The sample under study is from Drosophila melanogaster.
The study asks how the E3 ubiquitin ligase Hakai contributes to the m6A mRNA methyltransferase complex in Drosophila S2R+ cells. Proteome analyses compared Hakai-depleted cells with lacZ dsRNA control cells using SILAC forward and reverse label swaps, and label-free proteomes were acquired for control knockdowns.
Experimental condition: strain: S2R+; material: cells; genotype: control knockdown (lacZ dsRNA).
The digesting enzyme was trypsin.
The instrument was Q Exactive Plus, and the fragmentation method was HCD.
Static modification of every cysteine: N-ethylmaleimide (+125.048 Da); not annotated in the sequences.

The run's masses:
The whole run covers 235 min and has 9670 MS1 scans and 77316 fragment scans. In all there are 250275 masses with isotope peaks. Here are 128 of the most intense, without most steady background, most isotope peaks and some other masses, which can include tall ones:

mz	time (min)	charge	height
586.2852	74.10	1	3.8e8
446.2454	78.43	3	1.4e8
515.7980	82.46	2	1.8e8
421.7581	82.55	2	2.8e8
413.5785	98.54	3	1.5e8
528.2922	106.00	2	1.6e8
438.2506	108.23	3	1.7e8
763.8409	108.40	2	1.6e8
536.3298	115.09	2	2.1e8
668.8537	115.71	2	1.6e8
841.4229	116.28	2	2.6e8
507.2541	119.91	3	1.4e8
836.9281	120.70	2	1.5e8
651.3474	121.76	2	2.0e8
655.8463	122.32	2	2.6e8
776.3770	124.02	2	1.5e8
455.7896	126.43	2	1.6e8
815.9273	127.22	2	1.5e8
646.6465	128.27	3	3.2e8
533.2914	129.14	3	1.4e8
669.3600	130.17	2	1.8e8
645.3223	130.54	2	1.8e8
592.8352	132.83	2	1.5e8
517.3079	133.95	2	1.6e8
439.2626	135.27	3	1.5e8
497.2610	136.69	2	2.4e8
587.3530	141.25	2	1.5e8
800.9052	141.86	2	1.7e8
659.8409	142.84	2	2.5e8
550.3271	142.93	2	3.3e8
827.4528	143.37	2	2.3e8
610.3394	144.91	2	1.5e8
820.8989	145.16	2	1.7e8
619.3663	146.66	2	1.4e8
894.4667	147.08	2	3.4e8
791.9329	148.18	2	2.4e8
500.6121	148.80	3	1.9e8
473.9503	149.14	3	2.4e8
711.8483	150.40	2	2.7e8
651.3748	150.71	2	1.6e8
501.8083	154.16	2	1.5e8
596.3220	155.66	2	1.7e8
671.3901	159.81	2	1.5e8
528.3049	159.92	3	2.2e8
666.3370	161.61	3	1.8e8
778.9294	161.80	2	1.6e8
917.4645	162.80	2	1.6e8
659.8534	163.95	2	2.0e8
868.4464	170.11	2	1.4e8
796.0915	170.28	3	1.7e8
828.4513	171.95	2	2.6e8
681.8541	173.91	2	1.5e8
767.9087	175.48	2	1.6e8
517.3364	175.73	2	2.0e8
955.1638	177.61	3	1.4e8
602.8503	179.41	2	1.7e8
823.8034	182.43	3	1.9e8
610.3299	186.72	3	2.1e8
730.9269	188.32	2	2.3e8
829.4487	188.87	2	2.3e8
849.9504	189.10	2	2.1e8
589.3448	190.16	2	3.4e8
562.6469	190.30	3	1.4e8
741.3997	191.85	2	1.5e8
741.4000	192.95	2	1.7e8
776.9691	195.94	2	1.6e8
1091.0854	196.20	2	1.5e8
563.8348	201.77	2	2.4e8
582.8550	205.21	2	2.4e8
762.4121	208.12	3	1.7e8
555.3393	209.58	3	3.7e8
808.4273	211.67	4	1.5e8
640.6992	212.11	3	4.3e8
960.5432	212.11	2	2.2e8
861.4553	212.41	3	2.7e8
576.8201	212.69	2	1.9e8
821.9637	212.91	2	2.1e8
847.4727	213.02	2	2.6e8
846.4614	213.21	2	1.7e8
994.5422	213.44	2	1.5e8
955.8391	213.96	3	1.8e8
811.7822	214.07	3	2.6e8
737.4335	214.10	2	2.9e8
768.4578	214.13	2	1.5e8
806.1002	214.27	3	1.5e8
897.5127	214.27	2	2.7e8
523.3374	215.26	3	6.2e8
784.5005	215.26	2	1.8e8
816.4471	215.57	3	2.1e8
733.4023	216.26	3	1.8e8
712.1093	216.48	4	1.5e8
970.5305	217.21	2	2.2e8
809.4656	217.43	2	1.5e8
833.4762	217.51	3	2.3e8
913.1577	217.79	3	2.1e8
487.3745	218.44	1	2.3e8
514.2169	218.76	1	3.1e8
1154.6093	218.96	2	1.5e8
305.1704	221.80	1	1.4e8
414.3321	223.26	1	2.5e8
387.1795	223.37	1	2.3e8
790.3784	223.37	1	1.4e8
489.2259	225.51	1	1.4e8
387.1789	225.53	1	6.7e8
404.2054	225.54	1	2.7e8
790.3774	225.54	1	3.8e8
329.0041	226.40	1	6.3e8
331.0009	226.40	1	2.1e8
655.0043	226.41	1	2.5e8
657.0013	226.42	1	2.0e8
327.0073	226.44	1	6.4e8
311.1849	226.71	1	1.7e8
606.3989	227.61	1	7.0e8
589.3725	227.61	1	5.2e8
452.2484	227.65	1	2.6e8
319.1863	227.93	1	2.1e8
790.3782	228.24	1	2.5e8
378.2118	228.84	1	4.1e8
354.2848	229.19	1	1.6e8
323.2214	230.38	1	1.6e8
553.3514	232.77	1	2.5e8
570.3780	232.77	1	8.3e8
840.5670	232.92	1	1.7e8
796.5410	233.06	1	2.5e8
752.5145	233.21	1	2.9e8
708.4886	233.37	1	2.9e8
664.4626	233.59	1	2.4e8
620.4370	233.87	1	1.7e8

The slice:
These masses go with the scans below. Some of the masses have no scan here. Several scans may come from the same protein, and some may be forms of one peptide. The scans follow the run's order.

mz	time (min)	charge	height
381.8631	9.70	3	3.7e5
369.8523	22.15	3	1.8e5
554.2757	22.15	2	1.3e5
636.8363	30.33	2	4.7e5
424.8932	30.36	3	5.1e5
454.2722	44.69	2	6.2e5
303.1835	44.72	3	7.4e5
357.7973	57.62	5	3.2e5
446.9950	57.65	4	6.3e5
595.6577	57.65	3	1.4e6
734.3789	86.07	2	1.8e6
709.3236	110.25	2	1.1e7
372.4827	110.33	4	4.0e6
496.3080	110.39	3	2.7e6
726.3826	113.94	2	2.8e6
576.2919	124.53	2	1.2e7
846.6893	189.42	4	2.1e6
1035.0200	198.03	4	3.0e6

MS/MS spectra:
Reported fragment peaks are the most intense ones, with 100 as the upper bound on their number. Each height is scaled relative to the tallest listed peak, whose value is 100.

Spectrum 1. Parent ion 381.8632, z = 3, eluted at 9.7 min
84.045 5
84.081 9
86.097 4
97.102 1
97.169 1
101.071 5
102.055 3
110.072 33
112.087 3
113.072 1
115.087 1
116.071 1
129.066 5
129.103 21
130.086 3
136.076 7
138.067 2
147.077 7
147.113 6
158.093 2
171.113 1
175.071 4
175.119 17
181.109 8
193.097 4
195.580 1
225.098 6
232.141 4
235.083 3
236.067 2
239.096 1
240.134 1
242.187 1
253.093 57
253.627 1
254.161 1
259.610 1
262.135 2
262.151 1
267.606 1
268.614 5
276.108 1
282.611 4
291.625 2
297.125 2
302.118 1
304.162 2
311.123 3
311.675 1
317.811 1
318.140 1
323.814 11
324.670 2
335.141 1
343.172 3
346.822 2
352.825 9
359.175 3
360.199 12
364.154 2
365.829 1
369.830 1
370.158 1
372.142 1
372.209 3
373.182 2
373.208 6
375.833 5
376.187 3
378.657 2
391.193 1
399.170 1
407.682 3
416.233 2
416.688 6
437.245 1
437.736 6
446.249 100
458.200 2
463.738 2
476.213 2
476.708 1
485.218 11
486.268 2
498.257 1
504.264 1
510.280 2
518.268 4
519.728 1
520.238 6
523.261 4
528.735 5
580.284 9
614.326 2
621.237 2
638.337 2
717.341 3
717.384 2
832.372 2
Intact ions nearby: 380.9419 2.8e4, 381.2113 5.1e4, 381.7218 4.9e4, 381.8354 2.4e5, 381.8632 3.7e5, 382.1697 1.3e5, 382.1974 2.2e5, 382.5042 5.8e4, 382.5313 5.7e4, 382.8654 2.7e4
Peak assignments: 175.119 is y1 +R, 510.280 is y4 +PTH, 638.337 is y5 +Q, 446.249 is y7(2+) +PR, 253.093 is b2 +HD, 253.627 is b4(2+) +PR, 158.093 is y1-NH3, 437.245 is y7-H2O(2+), 437.736 is y7-NH3(2+), 235.083 is b2-H2O, 225.098 is a2, 376.187 is prec-NH3(3+), 254.161 is int(PR), 717.384 is int(PRQPTH), 84.045 is Q-NH3 immonium, 101.071 is Q immonium, 110.072 is H immonium, 112.087 is R-NH3 immonium
Peptide: HDPRQPTHR (good)
Source protein: Ribosome assembly protein 1 (CG10162, Q9VV61)

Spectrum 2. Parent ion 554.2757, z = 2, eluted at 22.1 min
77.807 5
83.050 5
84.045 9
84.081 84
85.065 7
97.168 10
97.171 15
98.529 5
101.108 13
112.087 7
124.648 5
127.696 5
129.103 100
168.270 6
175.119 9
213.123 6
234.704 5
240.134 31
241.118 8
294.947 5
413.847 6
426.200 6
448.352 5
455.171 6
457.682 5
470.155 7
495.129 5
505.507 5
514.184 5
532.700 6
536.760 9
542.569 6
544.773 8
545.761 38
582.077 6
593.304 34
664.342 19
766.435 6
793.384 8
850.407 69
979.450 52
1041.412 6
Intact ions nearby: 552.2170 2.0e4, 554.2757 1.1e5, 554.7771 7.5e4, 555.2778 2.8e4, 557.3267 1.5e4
Peak assignments: 175.119 is y1 +R, 593.304 is y5, 664.342 is y6 +A, 793.384 is y7 +E, 850.407 is y8 +G, 979.450 is y9 +E, 240.134 is b2-H2O, 241.118 is b2-NH3, 426.200 is b4-H2O, 101.108 is a1, 545.761 is prec-NH3(2+), 84.045 is E-H2O immonium, 84.081 is K-NH3 immonium, 112.087 is R-NH3 immonium
Peptide: KEGEAPYASR (firm)
Source protein: Ribosome assembly protein 1 (CG10162, Q9VV61)

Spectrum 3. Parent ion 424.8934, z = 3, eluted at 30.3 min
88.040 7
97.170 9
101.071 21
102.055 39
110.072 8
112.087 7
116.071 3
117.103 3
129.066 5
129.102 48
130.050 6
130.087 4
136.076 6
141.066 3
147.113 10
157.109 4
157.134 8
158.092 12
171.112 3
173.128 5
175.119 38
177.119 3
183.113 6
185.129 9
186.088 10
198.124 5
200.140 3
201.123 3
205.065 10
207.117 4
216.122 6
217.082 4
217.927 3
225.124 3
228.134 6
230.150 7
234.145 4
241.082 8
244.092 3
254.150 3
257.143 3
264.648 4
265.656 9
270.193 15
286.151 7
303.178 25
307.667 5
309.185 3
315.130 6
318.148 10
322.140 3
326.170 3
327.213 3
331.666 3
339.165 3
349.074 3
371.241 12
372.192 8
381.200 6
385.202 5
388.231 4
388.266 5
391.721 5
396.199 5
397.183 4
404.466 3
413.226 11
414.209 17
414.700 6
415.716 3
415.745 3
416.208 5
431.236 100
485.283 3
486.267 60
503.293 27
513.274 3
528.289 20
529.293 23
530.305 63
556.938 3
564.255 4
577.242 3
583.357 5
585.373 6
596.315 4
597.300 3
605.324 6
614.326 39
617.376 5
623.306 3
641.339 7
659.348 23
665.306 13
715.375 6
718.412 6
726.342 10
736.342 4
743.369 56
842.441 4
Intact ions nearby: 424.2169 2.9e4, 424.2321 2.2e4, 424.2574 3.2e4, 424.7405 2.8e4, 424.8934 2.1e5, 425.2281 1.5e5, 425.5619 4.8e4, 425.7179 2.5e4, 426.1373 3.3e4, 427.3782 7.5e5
Peak assignments: 175.119 is y1 +R, 303.178 is y2 +Q, 431.236 is y3 +Q, 216.122 is y3(2+), 530.305 is y4 +V, 265.656 is y4(2+), 659.348 is y5 +E, 270.193 is b2 +RL, 371.241 is b3 +T, 486.267 is b4 +D, 614.326 is b5 +Q, 307.667 is b5(2+), 743.369 is b6 +E, 372.192 is b6(2+), 842.441 is b7 +V, 157.109 is y1-H2O, 158.092 is y1-NH3, 286.151 is y2-NH3, 413.226 is y3-H2O, 414.209 is y3-NH3, 513.274 is y4-NH3, 257.143 is y4-NH3(2+), 641.339 is y5-H2O, 385.202 is y6-H2O(2+), 177.119 is b3-H2O(2+), 596.315 is b5-H2O, 597.300 is b5-NH3, 726.342 is b6-NH3, 715.375 is a6, 200.140 is int(VQ-CO), 217.082 is int(TD), 228.134 is int(VQ), 244.092 is int(DQ), 88.040 is D immonium, 101.071 is Q immonium, 102.055 is E immonium, 112.087 is R-NH3 immonium
Peptide: RLTDQEVQQR (firm)
Source protein: Ribosome assembly protein 1 (CG10162, Q9VV61)

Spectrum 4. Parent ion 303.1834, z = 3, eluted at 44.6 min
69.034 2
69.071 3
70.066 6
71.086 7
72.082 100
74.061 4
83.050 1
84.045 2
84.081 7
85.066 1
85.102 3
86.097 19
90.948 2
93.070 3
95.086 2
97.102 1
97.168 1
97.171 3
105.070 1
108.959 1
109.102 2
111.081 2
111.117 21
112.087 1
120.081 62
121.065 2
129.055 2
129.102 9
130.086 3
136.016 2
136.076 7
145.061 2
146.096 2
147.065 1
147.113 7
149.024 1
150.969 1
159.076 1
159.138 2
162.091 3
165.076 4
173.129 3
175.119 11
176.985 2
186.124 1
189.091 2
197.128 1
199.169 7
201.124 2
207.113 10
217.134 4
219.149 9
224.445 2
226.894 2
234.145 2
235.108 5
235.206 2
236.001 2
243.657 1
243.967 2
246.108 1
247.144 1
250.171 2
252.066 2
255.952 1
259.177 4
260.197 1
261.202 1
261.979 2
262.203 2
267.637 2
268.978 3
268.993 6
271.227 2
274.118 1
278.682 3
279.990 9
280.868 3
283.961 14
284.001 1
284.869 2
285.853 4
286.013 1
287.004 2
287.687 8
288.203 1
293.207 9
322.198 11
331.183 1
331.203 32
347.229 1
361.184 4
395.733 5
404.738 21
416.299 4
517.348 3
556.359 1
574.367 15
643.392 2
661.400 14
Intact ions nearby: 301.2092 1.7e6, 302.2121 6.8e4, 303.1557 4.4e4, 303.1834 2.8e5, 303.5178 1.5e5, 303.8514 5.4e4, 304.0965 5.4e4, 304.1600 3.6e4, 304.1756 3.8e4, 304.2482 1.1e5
Peak assignments: 175.119 is y1 +R, 416.299 is y3 +LK, 517.348 is y4 +T, 259.177 is y4(2+), 574.367 is y5 +G, 287.687 is y5(2+), 661.400 is y6 +S, 331.203 is y6(2+), 404.738 is y7(2+) +F, 247.144 is b2 +VF, 250.171 is y4-H2O(2+), 556.359 is y5-H2O, 278.682 is y5-H2O(2+), 643.392 is y6-H2O, 322.198 is y6-H2O(2+), 395.733 is y7-H2O(2+), 219.149 is a2, 145.061 is int(SG), 159.076 is int(GT), 207.113 is int(FS-CO), 235.108 is int(FS), 246.108 is int(SGT), 72.082 is V immonium, 74.061 is T immonium, 84.081 is K-NH3 immonium, 86.097 is L/I immonium, 112.087 is R-NH3 immonium, 120.081 is F immonium
Peptide: VFSGTLKR (firm)
Source protein: Ribosome assembly protein 1 (CG10162, Q9VV61)

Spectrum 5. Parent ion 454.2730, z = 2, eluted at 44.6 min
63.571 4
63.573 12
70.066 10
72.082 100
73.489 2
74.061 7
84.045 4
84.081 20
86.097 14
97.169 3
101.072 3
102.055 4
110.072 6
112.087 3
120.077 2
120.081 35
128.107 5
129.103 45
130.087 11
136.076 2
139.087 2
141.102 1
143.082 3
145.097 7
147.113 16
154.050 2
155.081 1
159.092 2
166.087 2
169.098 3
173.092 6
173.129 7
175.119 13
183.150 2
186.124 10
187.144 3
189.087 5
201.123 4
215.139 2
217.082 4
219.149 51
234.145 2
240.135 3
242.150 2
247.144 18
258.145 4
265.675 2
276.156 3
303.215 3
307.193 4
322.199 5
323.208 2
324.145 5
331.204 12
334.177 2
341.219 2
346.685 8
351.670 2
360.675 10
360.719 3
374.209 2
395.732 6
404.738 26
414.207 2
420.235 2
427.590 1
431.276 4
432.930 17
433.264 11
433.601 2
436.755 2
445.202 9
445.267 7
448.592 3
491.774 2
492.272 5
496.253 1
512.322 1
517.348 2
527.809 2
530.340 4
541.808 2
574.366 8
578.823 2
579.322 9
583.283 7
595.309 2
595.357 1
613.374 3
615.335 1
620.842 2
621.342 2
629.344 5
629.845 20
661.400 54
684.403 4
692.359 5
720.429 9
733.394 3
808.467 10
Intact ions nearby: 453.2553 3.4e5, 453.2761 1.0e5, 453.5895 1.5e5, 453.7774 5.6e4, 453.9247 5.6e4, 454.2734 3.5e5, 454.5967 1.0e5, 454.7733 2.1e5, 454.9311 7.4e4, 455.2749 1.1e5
The same neutral mass as scan 4, at another charge and at about the same time. The peaks in common include that scan's b2, y1, y4, y5, y6, y6(2+) and y7(2+).
Peak assignments: 175.119 is y1 +R, 303.215 is y2 +K, 517.348 is y4 +TL, 574.366 is y5 +G, 661.400 is y6 +S, 331.204 is y6(2+), 808.467 is y7 +F, 404.738 is y7(2+), 247.144 is b2 +VF, 334.177 is b3 +S, 322.199 is y6-H2O(2+), 395.732 is y7-H2O(2+), 219.149 is a2, 445.267 is prec-H2O(2+), 187.144 is int(TL-CO), 215.139 is int(TL), 72.082 is V immonium, 74.061 is T immonium, 84.081 is K-NH3 immonium, 86.097 is L/I immonium, 112.087 is R-NH3 immonium, 120.081 is F immonium
Peptide: VFSGTLKR (firm)
Source protein: Ribosome assembly protein 1 (CG10162, Q9VV61)

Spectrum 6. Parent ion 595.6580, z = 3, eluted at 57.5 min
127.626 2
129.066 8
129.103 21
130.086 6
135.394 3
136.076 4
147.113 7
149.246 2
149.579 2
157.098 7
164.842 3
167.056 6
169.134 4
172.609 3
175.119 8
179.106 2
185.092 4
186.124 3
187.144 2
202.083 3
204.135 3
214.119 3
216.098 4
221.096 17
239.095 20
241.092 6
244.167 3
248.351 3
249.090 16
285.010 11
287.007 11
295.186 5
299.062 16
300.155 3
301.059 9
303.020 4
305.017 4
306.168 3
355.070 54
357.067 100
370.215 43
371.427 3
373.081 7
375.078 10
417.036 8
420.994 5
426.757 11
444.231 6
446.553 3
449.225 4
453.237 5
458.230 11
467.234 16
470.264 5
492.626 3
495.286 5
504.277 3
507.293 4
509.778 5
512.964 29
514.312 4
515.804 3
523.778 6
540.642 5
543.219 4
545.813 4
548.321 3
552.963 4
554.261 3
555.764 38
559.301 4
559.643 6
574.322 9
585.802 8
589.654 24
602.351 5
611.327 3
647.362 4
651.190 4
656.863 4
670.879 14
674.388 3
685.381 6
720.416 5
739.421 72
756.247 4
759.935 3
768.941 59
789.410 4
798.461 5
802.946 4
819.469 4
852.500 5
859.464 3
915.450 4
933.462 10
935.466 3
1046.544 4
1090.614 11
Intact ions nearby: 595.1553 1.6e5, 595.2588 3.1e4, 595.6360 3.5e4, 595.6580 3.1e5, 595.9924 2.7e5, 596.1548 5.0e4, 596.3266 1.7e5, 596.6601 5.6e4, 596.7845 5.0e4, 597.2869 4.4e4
Peak assignments: 147.113 is y1 +K, 244.167 is y2 +P, 514.312 is y4 +NR, 739.421 is y6 +PQ, 370.215 is y6(2+), 852.500 is y7 +L, 426.757 is y7(2+), 495.286 is y8(2+) +H, 1090.614 is y9 +T, 545.813 is y9(2+), 602.351 is y10(2+) +I, 670.879 is y11(2+) +H, 720.416 is y12(2+) +V, 768.941 is y13(2+) +P, 512.964 is y13(3+), 819.469 is y14(2+) +T, 249.090 is b2 +M[Oxidation]T, 933.462 is b8, 467.234 is b8(2+), 1046.544 is b9 +L, 523.778 is b9(2+), 129.103 is y1-H2O, 130.086 is y1-NH3, 759.935 is y13-H2O(2+), 185.092 is b2-CH4SO, 915.450 is b8-H2O, 458.230 is b8-H2O(2+), 221.096 is a2, 574.322 is prec-CH4SO(3+), 589.654 is prec-H2O(3+), 548.321 is int(PVHIT), 685.381 is int(PVHITH)
Peptide: M[Oxidation]TPVHITHLPQNRPK (firm)
Source protein: Ribosome assembly protein 1 (CG10162, Q9VV61)

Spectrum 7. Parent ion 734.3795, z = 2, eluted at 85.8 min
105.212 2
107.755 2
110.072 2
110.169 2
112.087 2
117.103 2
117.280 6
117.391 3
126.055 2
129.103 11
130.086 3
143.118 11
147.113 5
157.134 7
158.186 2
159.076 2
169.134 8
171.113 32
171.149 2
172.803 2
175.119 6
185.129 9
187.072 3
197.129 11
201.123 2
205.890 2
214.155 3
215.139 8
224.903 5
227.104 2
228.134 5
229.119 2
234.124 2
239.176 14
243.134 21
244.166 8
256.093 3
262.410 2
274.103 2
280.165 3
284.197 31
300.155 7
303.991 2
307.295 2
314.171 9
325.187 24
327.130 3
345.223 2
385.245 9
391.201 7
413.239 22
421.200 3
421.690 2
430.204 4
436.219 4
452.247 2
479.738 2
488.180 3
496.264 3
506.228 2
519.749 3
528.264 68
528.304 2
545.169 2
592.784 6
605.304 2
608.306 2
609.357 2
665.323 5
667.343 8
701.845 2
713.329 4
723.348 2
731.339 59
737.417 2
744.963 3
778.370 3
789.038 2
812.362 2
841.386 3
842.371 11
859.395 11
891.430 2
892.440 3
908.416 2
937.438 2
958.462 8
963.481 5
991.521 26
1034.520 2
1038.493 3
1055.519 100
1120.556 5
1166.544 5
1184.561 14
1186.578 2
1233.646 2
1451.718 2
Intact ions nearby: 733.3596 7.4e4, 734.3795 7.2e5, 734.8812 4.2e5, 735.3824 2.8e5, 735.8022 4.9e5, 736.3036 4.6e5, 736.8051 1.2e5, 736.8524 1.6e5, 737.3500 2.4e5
Peak assignments: 147.113 is y1 +K, 244.166 is y2 +P, 391.201 is y3 +M[Oxidation], 506.228 is y4 +D, 731.339 is y6 +PQ, 859.395 is y7 +Q, 430.204 is y7(2+), 958.462 is y8 +V, 479.738 is y8(2+), 1055.519 is y9 +P, 528.264 is y9(2+), 1184.561 is y10 +E, 592.784 is y10(2+), 171.113 is b2 +VA, 284.197 is b3 +I, 413.239 is b4 +E, 609.357 is b6 +PV, 737.417 is b7 +Q, 129.103 is y1-H2O, 130.086 is y1-NH3, 667.343 is y6-CH4SO, 713.329 is y6-H2O, 841.386 is y7-H2O, 842.371 is y7-NH3, 421.200 is y7-H2O(2+), 421.690 is y7-NH3(2+), 991.521 is y9-CH4SO, 1038.493 is y9-NH3, 496.264 is y9-CH4SO(2+), 519.749 is y9-NH3(2+), 1120.556 is y10-CH4SO, 1166.544 is y10-H2O, 1233.646 is y11-CH4SO, 143.118 is a2, 385.245 is a4, 157.134 is int(AI-CO), 169.134 is int(PV-CO), 185.129 is int(AI), 197.129 is int(PV), 215.139 is int(IE-CO), 227.104 is int(EP), 228.134 is int(VQ), 243.134 is int(IE), 314.171 is int(AIE), 325.187 is int(PVQ), 488.180 is int(PQDM[Oxidation]), 665.323 is int(PVQPQD)
Peptide: VAIEPVQPQDM[Oxidation]PK (firm)
Source protein: Ribosome assembly protein 1 (CG10162, Q9VV61)

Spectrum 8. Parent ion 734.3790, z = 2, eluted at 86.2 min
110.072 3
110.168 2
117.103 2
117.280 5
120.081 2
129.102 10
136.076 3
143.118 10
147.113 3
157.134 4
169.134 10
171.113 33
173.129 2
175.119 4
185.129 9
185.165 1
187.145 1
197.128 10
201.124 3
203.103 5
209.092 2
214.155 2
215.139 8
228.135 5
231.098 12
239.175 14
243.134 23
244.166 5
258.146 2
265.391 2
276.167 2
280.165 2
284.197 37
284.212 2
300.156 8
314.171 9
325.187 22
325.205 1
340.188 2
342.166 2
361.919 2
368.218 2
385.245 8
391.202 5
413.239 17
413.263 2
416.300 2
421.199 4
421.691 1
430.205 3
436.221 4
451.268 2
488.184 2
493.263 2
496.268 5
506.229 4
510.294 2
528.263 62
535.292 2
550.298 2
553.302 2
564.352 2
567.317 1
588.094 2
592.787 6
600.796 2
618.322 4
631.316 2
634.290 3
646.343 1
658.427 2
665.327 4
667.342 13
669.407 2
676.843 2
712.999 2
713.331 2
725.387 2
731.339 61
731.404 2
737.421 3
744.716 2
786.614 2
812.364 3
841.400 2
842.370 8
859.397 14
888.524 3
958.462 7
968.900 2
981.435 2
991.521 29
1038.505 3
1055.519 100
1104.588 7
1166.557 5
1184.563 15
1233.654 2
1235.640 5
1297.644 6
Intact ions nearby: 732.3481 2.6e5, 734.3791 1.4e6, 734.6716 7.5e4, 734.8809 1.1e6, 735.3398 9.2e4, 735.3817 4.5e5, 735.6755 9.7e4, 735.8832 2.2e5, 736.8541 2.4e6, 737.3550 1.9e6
Same precursor as scan 7 and at about the same time. Shared peaks include scan 7's y6, y7, y7(2+), y8, y9, y9(2+), y10 and y10(2+).
Peak assignments: 147.113 is y1 +K, 244.166 is y2 +P, 391.202 is y3 +M[Oxidation], 506.229 is y4 +D, 634.290 is y5 +Q, 731.339 is y6 +P, 859.397 is y7 +Q, 430.205 is y7(2+), 958.462 is y8 +V, 1055.519 is y9 +P, 528.263 is y9(2+), 1184.563 is y10 +E, 592.787 is y10(2+), 1297.644 is y11 +I, 171.113 is b2 +VA, 284.197 is b3 +I, 413.239 is b4 +E, 510.294 is b5 +P, 737.421 is b7 +VQ, 129.102 is y1-H2O, 667.342 is y6-CH4SO, 713.331 is y6-H2O, 842.370 is y7-NH3, 421.199 is y7-H2O(2+), 421.691 is y7-NH3(2+), 991.521 is y9-CH4SO, 1038.505 is y9-NH3, 496.268 is y9-CH4SO(2+), 1166.557 is y10-H2O, 1233.654 is y11-CH4SO, 143.118 is a2, 385.245 is a4, 157.134 is int(AI-CO), 169.134 is int(PV-CO), 185.129 is int(AI), 197.128 is int(PV), 215.139 is int(IE-CO), 228.135 is int(VQ), 243.134 is int(IE), 314.171 is int(AIE), 325.187 is int(PVQ), 340.188 is int(IEP), 488.184 is int(PQDM[Oxidation]), 550.298 is int(PVQPQ), 665.327 is int(PVQPQD)
Peptide: VAIEPVQPQDM[Oxidation]PK (firm)
Source protein: Ribosome assembly protein 1 (CG10162, Q9VV61)

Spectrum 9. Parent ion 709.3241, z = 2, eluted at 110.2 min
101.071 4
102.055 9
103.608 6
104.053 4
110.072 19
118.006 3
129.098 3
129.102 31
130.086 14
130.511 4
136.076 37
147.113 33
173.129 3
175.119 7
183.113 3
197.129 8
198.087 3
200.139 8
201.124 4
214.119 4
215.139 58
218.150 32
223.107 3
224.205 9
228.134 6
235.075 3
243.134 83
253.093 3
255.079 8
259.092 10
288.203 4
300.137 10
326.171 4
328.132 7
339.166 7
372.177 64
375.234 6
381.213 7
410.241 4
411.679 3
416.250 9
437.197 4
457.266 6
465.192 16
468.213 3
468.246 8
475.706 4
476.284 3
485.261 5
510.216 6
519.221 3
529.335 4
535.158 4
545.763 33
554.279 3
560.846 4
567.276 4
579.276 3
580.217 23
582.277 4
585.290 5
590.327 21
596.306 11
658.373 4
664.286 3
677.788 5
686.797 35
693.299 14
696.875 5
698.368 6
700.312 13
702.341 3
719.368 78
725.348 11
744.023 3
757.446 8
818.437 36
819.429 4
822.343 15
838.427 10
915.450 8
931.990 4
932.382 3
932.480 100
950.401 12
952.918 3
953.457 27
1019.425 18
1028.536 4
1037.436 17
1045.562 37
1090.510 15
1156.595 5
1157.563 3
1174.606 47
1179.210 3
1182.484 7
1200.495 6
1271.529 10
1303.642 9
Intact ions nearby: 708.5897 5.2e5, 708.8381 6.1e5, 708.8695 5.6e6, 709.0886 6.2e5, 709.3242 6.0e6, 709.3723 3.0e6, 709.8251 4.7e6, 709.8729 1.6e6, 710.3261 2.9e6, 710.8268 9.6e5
Peak assignments: 147.113 is y1 +K, 218.150 is y2 +A, 381.213 is y3 +Y, 468.246 is y4 +S, 596.306 is y5 +Q, 725.348 is y6 +E, 838.427 is y7 +L, 953.457 is y8 +D, 1090.510 is y9 +H, 545.763 is y9(2+), 328.132 is b2 +CV, 465.192 is b3 +H, 580.217 is b4 +D, 693.299 is b5 +L, 822.343 is b6 +E, 411.679 is b6(2+), 950.401 is b7 +Q, 475.706 is b7(2+), 1037.436 is b8 +S, 519.221 is b8(2+), 1200.495 is b9 +Y, 1271.529 is b10 +A, 129.102 is y1-H2O, 130.086 is y1-NH3, 200.139 is y2-H2O, 201.124 is y2-NH3, 579.276 is y5-NH3, 932.382 is b7-H2O, 1019.425 is b8-H2O, 510.216 is b8-H2O(2+), 1182.484 is b9-H2O, 300.137 is a2, 437.197 is a3, 700.312 is prec-H2O(2+), 101.071 is Q immonium, 102.055 is E immonium, 110.072 is H immonium, 136.076 is Y immonium
Peptide: CVHDLEQSYAK (firm)
Source protein: Ribosome assembly protein 1 (CG10162, Q9VV61)
Probably co-isolated: IEEINVENTSLR/2 at m/z 708.87, with 175.119 is y1, 243.134 is b2, 288.203 is y2, 372.177 is b3, 375.234 is y3, 476.284 is y4, 485.261 is b4, 590.327 is y5, 698.368 is b6, 719.368 is y6, 818.437 is y7, 932.480 is y8, 1045.562 is y9, 1174.606 is y10, 1303.642 is y11

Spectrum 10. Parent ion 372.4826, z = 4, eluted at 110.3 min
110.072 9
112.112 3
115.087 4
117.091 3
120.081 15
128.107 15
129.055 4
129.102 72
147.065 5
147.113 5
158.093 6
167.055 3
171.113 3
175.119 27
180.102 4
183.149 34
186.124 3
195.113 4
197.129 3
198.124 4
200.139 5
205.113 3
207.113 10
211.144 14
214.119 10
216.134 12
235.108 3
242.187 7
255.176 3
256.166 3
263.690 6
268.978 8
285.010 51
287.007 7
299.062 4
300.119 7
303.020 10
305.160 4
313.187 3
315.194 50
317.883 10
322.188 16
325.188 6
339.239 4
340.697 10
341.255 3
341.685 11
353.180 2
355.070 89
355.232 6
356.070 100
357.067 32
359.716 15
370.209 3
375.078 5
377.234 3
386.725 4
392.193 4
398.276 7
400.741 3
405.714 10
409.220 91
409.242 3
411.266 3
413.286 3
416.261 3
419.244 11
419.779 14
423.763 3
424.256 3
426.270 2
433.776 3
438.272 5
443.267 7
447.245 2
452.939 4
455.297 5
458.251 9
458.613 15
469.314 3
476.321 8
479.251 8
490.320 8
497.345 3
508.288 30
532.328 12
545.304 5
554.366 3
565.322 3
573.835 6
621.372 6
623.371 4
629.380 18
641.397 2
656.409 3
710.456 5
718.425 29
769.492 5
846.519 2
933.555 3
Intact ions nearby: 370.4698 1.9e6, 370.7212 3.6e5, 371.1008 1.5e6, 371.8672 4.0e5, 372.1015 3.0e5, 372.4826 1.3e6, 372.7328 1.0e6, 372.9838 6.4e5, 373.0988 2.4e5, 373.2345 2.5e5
Peak assignments: 175.119 is y1 +R, 322.188 is y2 +F, 409.220 is y3 +S, 205.113 is y3(2+), 508.288 is y4 +V, 621.372 is y5 +I, 718.425 is y6 +P, 359.716 is y6(2+), 846.519 is y7 +K, 423.763 is y7(2+), 933.555 is y8 +S, 573.835 is y10(2+) +NV, 623.371 is y11(2+) +V, 458.613 is y12(3+) +K, 242.187 is b2 +IK, 341.255 is b3 +V, 455.297 is b4 +N, 554.366 is b5 +V, 641.397 is b6 +S, 769.492 is b7 +K, 433.776 is b8(2+) +P, 490.320 is b9(2+) +I, 438.272 is b12(3+) +VSF, 158.093 is y1-NH3, 305.160 is y2-NH3, 392.193 is y3-NH3, 565.322 is y10-NH3(2+), 313.187 is int(VNV), 339.239 is int(KPI), 426.270 is int(SKPI), 120.081 is F immonium
Peptide: IKVNVSKPIVSFR (firm)
Source protein: Ribosome assembly protein 1 (CG10162, Q9VV61)

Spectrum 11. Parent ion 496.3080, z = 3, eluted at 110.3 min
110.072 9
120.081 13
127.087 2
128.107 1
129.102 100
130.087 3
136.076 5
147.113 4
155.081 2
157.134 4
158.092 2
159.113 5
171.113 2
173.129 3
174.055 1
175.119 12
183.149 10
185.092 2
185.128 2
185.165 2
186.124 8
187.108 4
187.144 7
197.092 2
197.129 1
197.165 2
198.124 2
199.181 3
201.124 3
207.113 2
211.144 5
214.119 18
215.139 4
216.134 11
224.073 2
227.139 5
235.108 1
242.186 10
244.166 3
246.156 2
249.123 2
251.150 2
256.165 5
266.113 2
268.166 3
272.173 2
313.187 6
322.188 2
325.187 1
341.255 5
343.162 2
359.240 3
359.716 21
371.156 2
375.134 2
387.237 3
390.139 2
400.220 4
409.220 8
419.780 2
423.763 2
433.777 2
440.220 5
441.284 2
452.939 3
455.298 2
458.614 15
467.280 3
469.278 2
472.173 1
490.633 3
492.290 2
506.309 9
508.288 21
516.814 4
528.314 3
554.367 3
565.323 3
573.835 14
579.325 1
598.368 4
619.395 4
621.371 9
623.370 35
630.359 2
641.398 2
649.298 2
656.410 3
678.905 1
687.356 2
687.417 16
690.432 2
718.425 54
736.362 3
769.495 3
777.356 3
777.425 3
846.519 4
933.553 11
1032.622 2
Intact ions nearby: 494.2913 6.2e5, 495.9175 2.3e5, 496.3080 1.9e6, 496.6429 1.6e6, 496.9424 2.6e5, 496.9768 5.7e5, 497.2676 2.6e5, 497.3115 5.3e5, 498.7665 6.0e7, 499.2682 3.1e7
Same neutral mass as scan 10, at another charge and at about the same time. The peaks in common include scan 10's y6, y6(2+), y7, y7(2+), y8, y10(2+), y11(2+) and y12(3+).
Peak assignments: 175.119 is y1 +R, 322.188 is y2 +F, 409.220 is y3 +S, 508.288 is y4 +V, 621.371 is y5 +I, 718.425 is y6 +P, 359.716 is y6(2+), 846.519 is y7 +K, 423.763 is y7(2+), 933.553 is y8 +S, 467.280 is y8(2+), 1032.622 is y9 +V, 516.814 is y9(2+), 573.835 is y10(2+) +N, 623.370 is y11(2+) +V, 687.417 is y12(2+) +K, 458.614 is y12(3+), 242.186 is b2 +IK, 341.255 is b3 +V, 455.298 is b4 +N, 554.367 is b5 +V, 641.398 is b6 +S, 769.495 is b7 +K, 433.777 is b8(2+) +P, 158.092 is y1-NH3, 565.323 is y10-NH3(2+), 678.905 is y12-NH3(2+), 490.633 is prec-NH3(3+), 159.113 is int(VS-CO), 183.149 is int(PI-CO), 186.124 is int(VN-CO), 187.108 is int(VS), 198.124 is int(SK-H2O), 207.113 is int(SF-CO), 211.144 is int(PI), 214.119 is int(VN), 216.134 is int(SK), 235.108 is int(SF), 313.187 is int(VNV), 400.220 is int(VNVS), 441.284 is int(KVNV), 120.081 is F immonium
Peptide: IKVNVSKPIVSFR (firm)
Source protein: Ribosome assembly protein 1 (CG10162, Q9VV61)

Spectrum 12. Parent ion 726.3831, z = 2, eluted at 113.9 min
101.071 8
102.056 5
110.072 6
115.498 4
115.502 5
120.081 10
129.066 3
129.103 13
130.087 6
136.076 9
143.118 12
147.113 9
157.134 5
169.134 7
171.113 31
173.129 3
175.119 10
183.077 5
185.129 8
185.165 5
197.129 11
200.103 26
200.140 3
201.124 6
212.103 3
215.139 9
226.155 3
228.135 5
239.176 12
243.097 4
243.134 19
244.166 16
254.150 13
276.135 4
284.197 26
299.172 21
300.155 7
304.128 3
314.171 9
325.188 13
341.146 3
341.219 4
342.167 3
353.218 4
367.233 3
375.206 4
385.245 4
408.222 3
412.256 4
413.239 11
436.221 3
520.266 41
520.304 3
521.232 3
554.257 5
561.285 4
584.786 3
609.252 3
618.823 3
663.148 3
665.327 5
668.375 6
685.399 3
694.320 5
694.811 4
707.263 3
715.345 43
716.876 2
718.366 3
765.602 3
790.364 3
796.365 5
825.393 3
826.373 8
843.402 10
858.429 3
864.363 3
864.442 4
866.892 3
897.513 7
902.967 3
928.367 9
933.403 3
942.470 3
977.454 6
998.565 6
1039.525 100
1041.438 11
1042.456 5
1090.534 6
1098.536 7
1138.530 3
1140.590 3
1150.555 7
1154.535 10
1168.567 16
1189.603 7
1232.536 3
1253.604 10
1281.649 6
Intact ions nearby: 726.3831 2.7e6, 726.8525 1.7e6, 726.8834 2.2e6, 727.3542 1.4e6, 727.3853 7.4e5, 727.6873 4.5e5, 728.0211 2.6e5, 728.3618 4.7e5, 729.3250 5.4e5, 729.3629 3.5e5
Compared with scan 8, the neutral mass is about 15.99 Da lighter. The peaks in common include scan 8's b2, b3, b4, y1 and y2. Moved by the same mass: scan 8's y3 to 375.206, y6 to 715.345, y7 to 843.402, y8 to 942.470, y9 to 1039.525.
Peak assignments: 147.113 is y1 +K, 244.166 is y2 +P, 375.206 is y3 +M, 715.345 is y6 +PQD, 843.402 is y7 +Q, 942.470 is y8 +V, 1039.525 is y9 +P, 520.266 is y9(2+), 1168.567 is y10 +E, 584.786 is y10(2+), 1281.649 is y11 +I, 171.113 is b2 +VA, 284.197 is b3 +I, 413.239 is b4 +E, 129.103 is y1-H2O, 130.087 is y1-NH3, 226.155 is y2-H2O, 825.393 is y7-H2O, 826.373 is y7-NH3, 1150.555 is y10-H2O, 143.118 is a2, 385.245 is a4, 157.134 is int(AI-CO), 169.134 is int(PV-CO), 185.129 is int(AI), 197.129 is int(PV), 200.140 is int(VQ-CO), 215.139 is int(IE-CO), 228.135 is int(VQ), 243.134 is int(IE), 314.171 is int(AIE), 325.188 is int(PVQ), 341.146 is int(PQD), 665.327 is int(PVQPQD), 101.071 is Q immonium, 102.056 is E immonium
Peptide: VAIEPVQPQDMPK (firm)
Source protein: Ribosome assembly protein 1 (CG10162, Q9VV61)
Probably co-isolated: AQVIIM[Oxidation]QSYCR/2 at m/z 726.85, with 175.119 is y1, 200.103 is b2, 299.172 is b3, 412.256 is b4, 928.367 is y6, 1154.535 is y8, 1253.604 is y9

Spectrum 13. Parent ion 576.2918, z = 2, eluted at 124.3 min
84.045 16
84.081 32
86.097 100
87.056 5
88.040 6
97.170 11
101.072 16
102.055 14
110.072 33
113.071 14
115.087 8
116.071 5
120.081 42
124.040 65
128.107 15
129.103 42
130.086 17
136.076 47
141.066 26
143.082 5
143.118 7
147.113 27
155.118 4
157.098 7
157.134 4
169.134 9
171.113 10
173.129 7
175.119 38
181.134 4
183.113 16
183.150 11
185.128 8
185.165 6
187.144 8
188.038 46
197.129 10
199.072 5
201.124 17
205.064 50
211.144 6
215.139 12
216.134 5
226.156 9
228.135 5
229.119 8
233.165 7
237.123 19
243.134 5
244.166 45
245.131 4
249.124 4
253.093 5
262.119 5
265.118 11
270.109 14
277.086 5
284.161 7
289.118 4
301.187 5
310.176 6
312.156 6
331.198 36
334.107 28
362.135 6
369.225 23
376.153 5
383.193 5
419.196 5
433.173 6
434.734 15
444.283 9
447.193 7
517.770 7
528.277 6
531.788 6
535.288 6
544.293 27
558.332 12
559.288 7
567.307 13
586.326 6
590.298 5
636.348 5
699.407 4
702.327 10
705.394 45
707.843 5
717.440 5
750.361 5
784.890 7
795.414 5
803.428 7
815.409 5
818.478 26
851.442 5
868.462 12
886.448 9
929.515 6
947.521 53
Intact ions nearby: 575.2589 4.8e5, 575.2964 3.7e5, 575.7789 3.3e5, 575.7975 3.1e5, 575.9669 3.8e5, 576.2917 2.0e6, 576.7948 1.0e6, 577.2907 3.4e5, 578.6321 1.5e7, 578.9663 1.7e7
Peak assignments: 147.113 is y1 +K, 244.166 is y2 +P, 331.198 is y3 +S, 444.283 is y4 +L, 705.394 is y6 +FN, 818.478 is y7 +L, 947.521 is y8 +E, 205.064 is b2 +GM[Oxidation], 334.107 is b3 +E, 447.193 is b4 +L, 129.103 is y1-H2O, 130.086 is y1-NH3, 226.156 is y2-H2O, 929.515 is y8-H2O, 141.066 is b2-CH4SO, 270.109 is b3-CH4SO, 383.193 is b4-CH4SO, 419.196 is a4, 544.293 is prec-CH4SO(2+), 84.045 is E-H2O immonium, 84.081 is K-NH3 immonium, 86.097 is L/I immonium, 87.056 is N immonium, 102.055 is E immonium, 120.081 is F immonium
Peptide: GM[Oxidation]ELFNLSPK (firm)
Source protein: Ribosome assembly protein 1 (CG10162, Q9VV61)

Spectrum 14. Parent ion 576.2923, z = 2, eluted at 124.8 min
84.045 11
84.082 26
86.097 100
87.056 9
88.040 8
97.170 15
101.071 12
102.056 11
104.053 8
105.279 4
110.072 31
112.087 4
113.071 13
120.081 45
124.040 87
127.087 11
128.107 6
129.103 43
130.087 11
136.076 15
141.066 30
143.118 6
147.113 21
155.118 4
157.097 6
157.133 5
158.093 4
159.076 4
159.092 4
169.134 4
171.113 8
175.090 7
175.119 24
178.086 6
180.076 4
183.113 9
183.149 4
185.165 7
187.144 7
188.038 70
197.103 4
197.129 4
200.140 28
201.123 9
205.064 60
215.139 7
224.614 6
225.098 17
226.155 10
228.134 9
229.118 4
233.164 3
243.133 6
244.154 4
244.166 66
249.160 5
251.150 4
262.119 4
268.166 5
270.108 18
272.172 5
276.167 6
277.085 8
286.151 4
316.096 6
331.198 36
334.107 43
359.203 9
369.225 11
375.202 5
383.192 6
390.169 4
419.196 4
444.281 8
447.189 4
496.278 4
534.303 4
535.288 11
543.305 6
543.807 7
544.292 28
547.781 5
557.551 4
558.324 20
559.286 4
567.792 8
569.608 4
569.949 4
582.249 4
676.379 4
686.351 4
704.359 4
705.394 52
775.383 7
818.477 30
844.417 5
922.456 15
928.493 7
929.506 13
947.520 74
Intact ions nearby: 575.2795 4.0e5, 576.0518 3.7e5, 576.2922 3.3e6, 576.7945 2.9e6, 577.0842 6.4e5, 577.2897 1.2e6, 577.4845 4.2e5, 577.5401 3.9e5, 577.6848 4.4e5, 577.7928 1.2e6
Same precursor as scan 13 and at about the same time. Shared peaks include scan 13's b4, y1, y2, y3, y4, y6, y7 and y8.
Peak assignments: 147.113 is y1 +K, 244.166 is y2 +P, 331.198 is y3 +S, 444.281 is y4 +L, 558.324 is y5 +N, 705.394 is y6 +F, 818.477 is y7 +L, 947.520 is y8 +E, 547.781 is y9(2+) +M[Oxidation], 205.064 is b2 +GM[Oxidation], 334.107 is b3 +E, 447.189 is b4 +L, 129.103 is y1-H2O, 130.087 is y1-NH3, 226.155 is y2-H2O, 929.506 is y8-H2O, 141.066 is b2-CH4SO, 270.108 is b3-CH4SO, 316.096 is b3-H2O, 383.192 is b4-CH4SO, 844.417 is b8-CH4SO, 419.196 is a4, 544.292 is prec-CH4SO(2+), 183.113 is int(LS-H2O), 200.140 is int(NL-CO), 201.123 is int(LS), 215.139 is int(EL-CO), 228.134 is int(NL), 243.133 is int(EL), 262.119 is int(FN), 277.085 is int(M[Oxidation]E), 375.202 is int(LFN), 390.169 is int(M[Oxidation]EL), 84.045 is E-H2O immonium, 84.082 is K-NH3 immonium, 86.097 is L/I immonium, 87.056 is N immonium, 102.056 is E immonium, 104.053 is M immonium, 120.081 is F immonium
Peptide: GM[Oxidation]ELFNLSPK (firm)
Source protein: Ribosome assembly protein 1 (CG10162, Q9VV61)

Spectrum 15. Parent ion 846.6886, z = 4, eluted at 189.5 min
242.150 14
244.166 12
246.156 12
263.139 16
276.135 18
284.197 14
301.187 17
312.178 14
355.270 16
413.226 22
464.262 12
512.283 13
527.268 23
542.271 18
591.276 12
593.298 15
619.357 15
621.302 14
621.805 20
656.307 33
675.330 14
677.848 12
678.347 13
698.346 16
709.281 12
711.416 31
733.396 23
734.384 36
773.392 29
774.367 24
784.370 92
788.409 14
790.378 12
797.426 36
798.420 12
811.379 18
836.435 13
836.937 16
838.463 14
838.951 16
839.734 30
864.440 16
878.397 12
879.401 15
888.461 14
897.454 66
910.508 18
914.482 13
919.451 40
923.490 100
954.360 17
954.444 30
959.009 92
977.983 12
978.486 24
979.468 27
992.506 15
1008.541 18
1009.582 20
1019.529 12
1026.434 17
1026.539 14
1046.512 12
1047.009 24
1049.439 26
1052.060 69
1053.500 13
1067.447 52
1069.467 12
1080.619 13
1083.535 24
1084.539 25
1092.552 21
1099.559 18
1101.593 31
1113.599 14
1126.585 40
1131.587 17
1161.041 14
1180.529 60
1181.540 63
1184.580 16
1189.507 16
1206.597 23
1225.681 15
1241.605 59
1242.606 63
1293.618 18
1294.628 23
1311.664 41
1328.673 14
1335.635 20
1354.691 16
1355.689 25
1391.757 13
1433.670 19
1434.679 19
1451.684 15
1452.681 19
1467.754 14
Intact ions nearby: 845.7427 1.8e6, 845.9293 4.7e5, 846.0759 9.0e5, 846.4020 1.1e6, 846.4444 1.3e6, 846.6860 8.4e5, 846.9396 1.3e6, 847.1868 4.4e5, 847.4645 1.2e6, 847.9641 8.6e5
Peak assignments: 512.283 is y4, 797.426 is y7 +GEV, 910.508 is y8 +L, 1225.681 is y11 +ITT, 923.490 is y17(2+), 959.009 is y18(2+) +A, 1008.541 is y19(2+) +V, 1052.060 is y20(2+) +S, 1101.593 is y21(2+) +V, 954.444 is b8, 1053.500 is b9 +V, 914.482 is y17-H2O(2+), 1355.689 is y25-H2O(2+), 621.302 is int(PTGEHV)
Peptide: LLNQADACVQVSVAPTGEHVITTLGEVHVEK as its M+1 isotope (good)
Source protein: Ribosome assembly protein 1 (CG10162, Q9VV61)

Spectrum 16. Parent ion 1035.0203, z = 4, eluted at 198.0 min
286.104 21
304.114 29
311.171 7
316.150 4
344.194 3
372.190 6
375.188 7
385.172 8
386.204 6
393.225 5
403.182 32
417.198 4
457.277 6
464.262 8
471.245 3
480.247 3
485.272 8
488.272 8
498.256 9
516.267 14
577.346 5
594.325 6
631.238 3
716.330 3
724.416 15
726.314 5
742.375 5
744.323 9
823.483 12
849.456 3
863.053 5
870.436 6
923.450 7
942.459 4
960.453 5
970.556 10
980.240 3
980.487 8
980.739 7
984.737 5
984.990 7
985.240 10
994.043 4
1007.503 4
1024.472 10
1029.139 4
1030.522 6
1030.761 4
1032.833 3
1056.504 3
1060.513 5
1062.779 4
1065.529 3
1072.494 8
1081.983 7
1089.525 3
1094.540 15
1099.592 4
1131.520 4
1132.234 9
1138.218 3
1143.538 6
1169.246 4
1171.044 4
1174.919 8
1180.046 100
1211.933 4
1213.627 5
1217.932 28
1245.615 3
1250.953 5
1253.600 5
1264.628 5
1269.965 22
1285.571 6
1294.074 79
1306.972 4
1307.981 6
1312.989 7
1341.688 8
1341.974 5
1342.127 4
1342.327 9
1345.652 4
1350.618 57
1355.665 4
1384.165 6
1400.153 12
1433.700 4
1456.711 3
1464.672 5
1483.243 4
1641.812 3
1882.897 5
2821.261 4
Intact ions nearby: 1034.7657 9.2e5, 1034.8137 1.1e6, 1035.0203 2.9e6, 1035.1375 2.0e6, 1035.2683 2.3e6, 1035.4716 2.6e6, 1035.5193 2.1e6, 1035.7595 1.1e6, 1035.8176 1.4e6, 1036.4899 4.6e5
Peak assignments: 393.225 is y3 +FAR, 464.262 is y4 +A, 577.346 is y5 +I, 724.416 is y6 +F, 823.483 is y7 +V, 970.556 is y8 +F, 1099.592 is y9 +E, 1213.627 is y10 +N, 1341.688 is y11 +Q, 1456.711 is y12 +D, 1882.897 is y16, 1355.665 is y23(2+), 1384.165 is y24(2+) +G, 1433.700 is y25(2+) +V, 1483.243 is y26(2+) +V, 1065.529 is y28(3+) +TQ, 1094.540 is y29(3+) +S, 1132.234 is y30(3+) +L, 1174.919 is y31(3+) +Q, 1217.932 is y32(3+) +E, 1250.953 is y33(3+) +V, 1269.965 is y34(3+) +G, 984.737 is y35(4+) +Q, 386.204 is b4, 485.272 is b5 +V, 742.375 is b7 +EQ, 870.436 is b24(3+), 1138.218 is b31(3+), 311.171 is b3-H2O, 457.277 is a5, 372.190 is int(SQGV), 984.990 is y35(4+) M+1, 985.240 is y35(4+) M+2
Peptide: ISQGVEQLSTQVVGPEKEESKPEEADQNEFVFIAFAR as its M+1 isotope (firm)
Source protein: Ribosome assembly protein 1 (CG10162, Q9VV61)

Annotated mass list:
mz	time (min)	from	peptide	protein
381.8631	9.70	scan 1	HDPRQPTHR	Ribosome assembly protein 1 (Q9VV61)
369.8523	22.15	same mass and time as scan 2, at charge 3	KEGEAPYASR	Ribosome assembly protein 1 (Q9VV61)
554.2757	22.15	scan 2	KEGEAPYASR	Ribosome assembly protein 1 (Q9VV61)
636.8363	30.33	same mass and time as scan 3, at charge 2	RLTDQEVQQR	Ribosome assembly protein 1 (Q9VV61)
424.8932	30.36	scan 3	RLTDQEVQQR	Ribosome assembly protein 1 (Q9VV61)
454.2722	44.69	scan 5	VFSGTLKR	Ribosome assembly protein 1 (Q9VV61)
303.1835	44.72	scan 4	VFSGTLKR	Ribosome assembly protein 1 (Q9VV61)
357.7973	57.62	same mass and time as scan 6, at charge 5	M[Oxidation]TPVHITHLPQNRPK	Ribosome assembly protein 1 (Q9VV61)
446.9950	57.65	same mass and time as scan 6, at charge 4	M[Oxidation]TPVHITHLPQNRPK	Ribosome assembly protein 1 (Q9VV61)
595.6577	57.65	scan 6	M[Oxidation]TPVHITHLPQNRPK	Ribosome assembly protein 1 (Q9VV61)
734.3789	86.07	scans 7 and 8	VAIEPVQPQDM[Oxidation]PK	Ribosome assembly protein 1 (Q9VV61)
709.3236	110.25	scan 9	CVHDLEQSYAK	Ribosome assembly protein 1 (Q9VV61)
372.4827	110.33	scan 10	IKVNVSKPIVSFR	Ribosome assembly protein 1 (Q9VV61)
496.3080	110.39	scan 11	IKVNVSKPIVSFR	Ribosome assembly protein 1 (Q9VV61)
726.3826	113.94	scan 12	VAIEPVQPQDMPK	Ribosome assembly protein 1 (Q9VV61)
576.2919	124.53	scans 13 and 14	GM[Oxidation]ELFNLSPK	Ribosome assembly protein 1 (Q9VV61)
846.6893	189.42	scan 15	LLNQADACVQVSVAPTGEHVITTLGEVHVEK as its M+1 isotope	Ribosome assembly protein 1 (Q9VV61)
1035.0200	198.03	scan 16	ISQGVEQLSTQVVGPEKEESKPEEADQNEFVFIAFAR as its M+1 isotope	Ribosome assembly protein 1 (Q9VV61)

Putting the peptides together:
- Scans 1, 2, 3, 4, 5, 6, 7, 8, 9, 10, 11, 12, 13, 14, 15 and 16: 11 peptides of Ribosome assembly protein 1 (CG10162, Q9VV61). These scans cover residues 408-432, 455-528, 591-603 and 610-664 of its 1033 residues.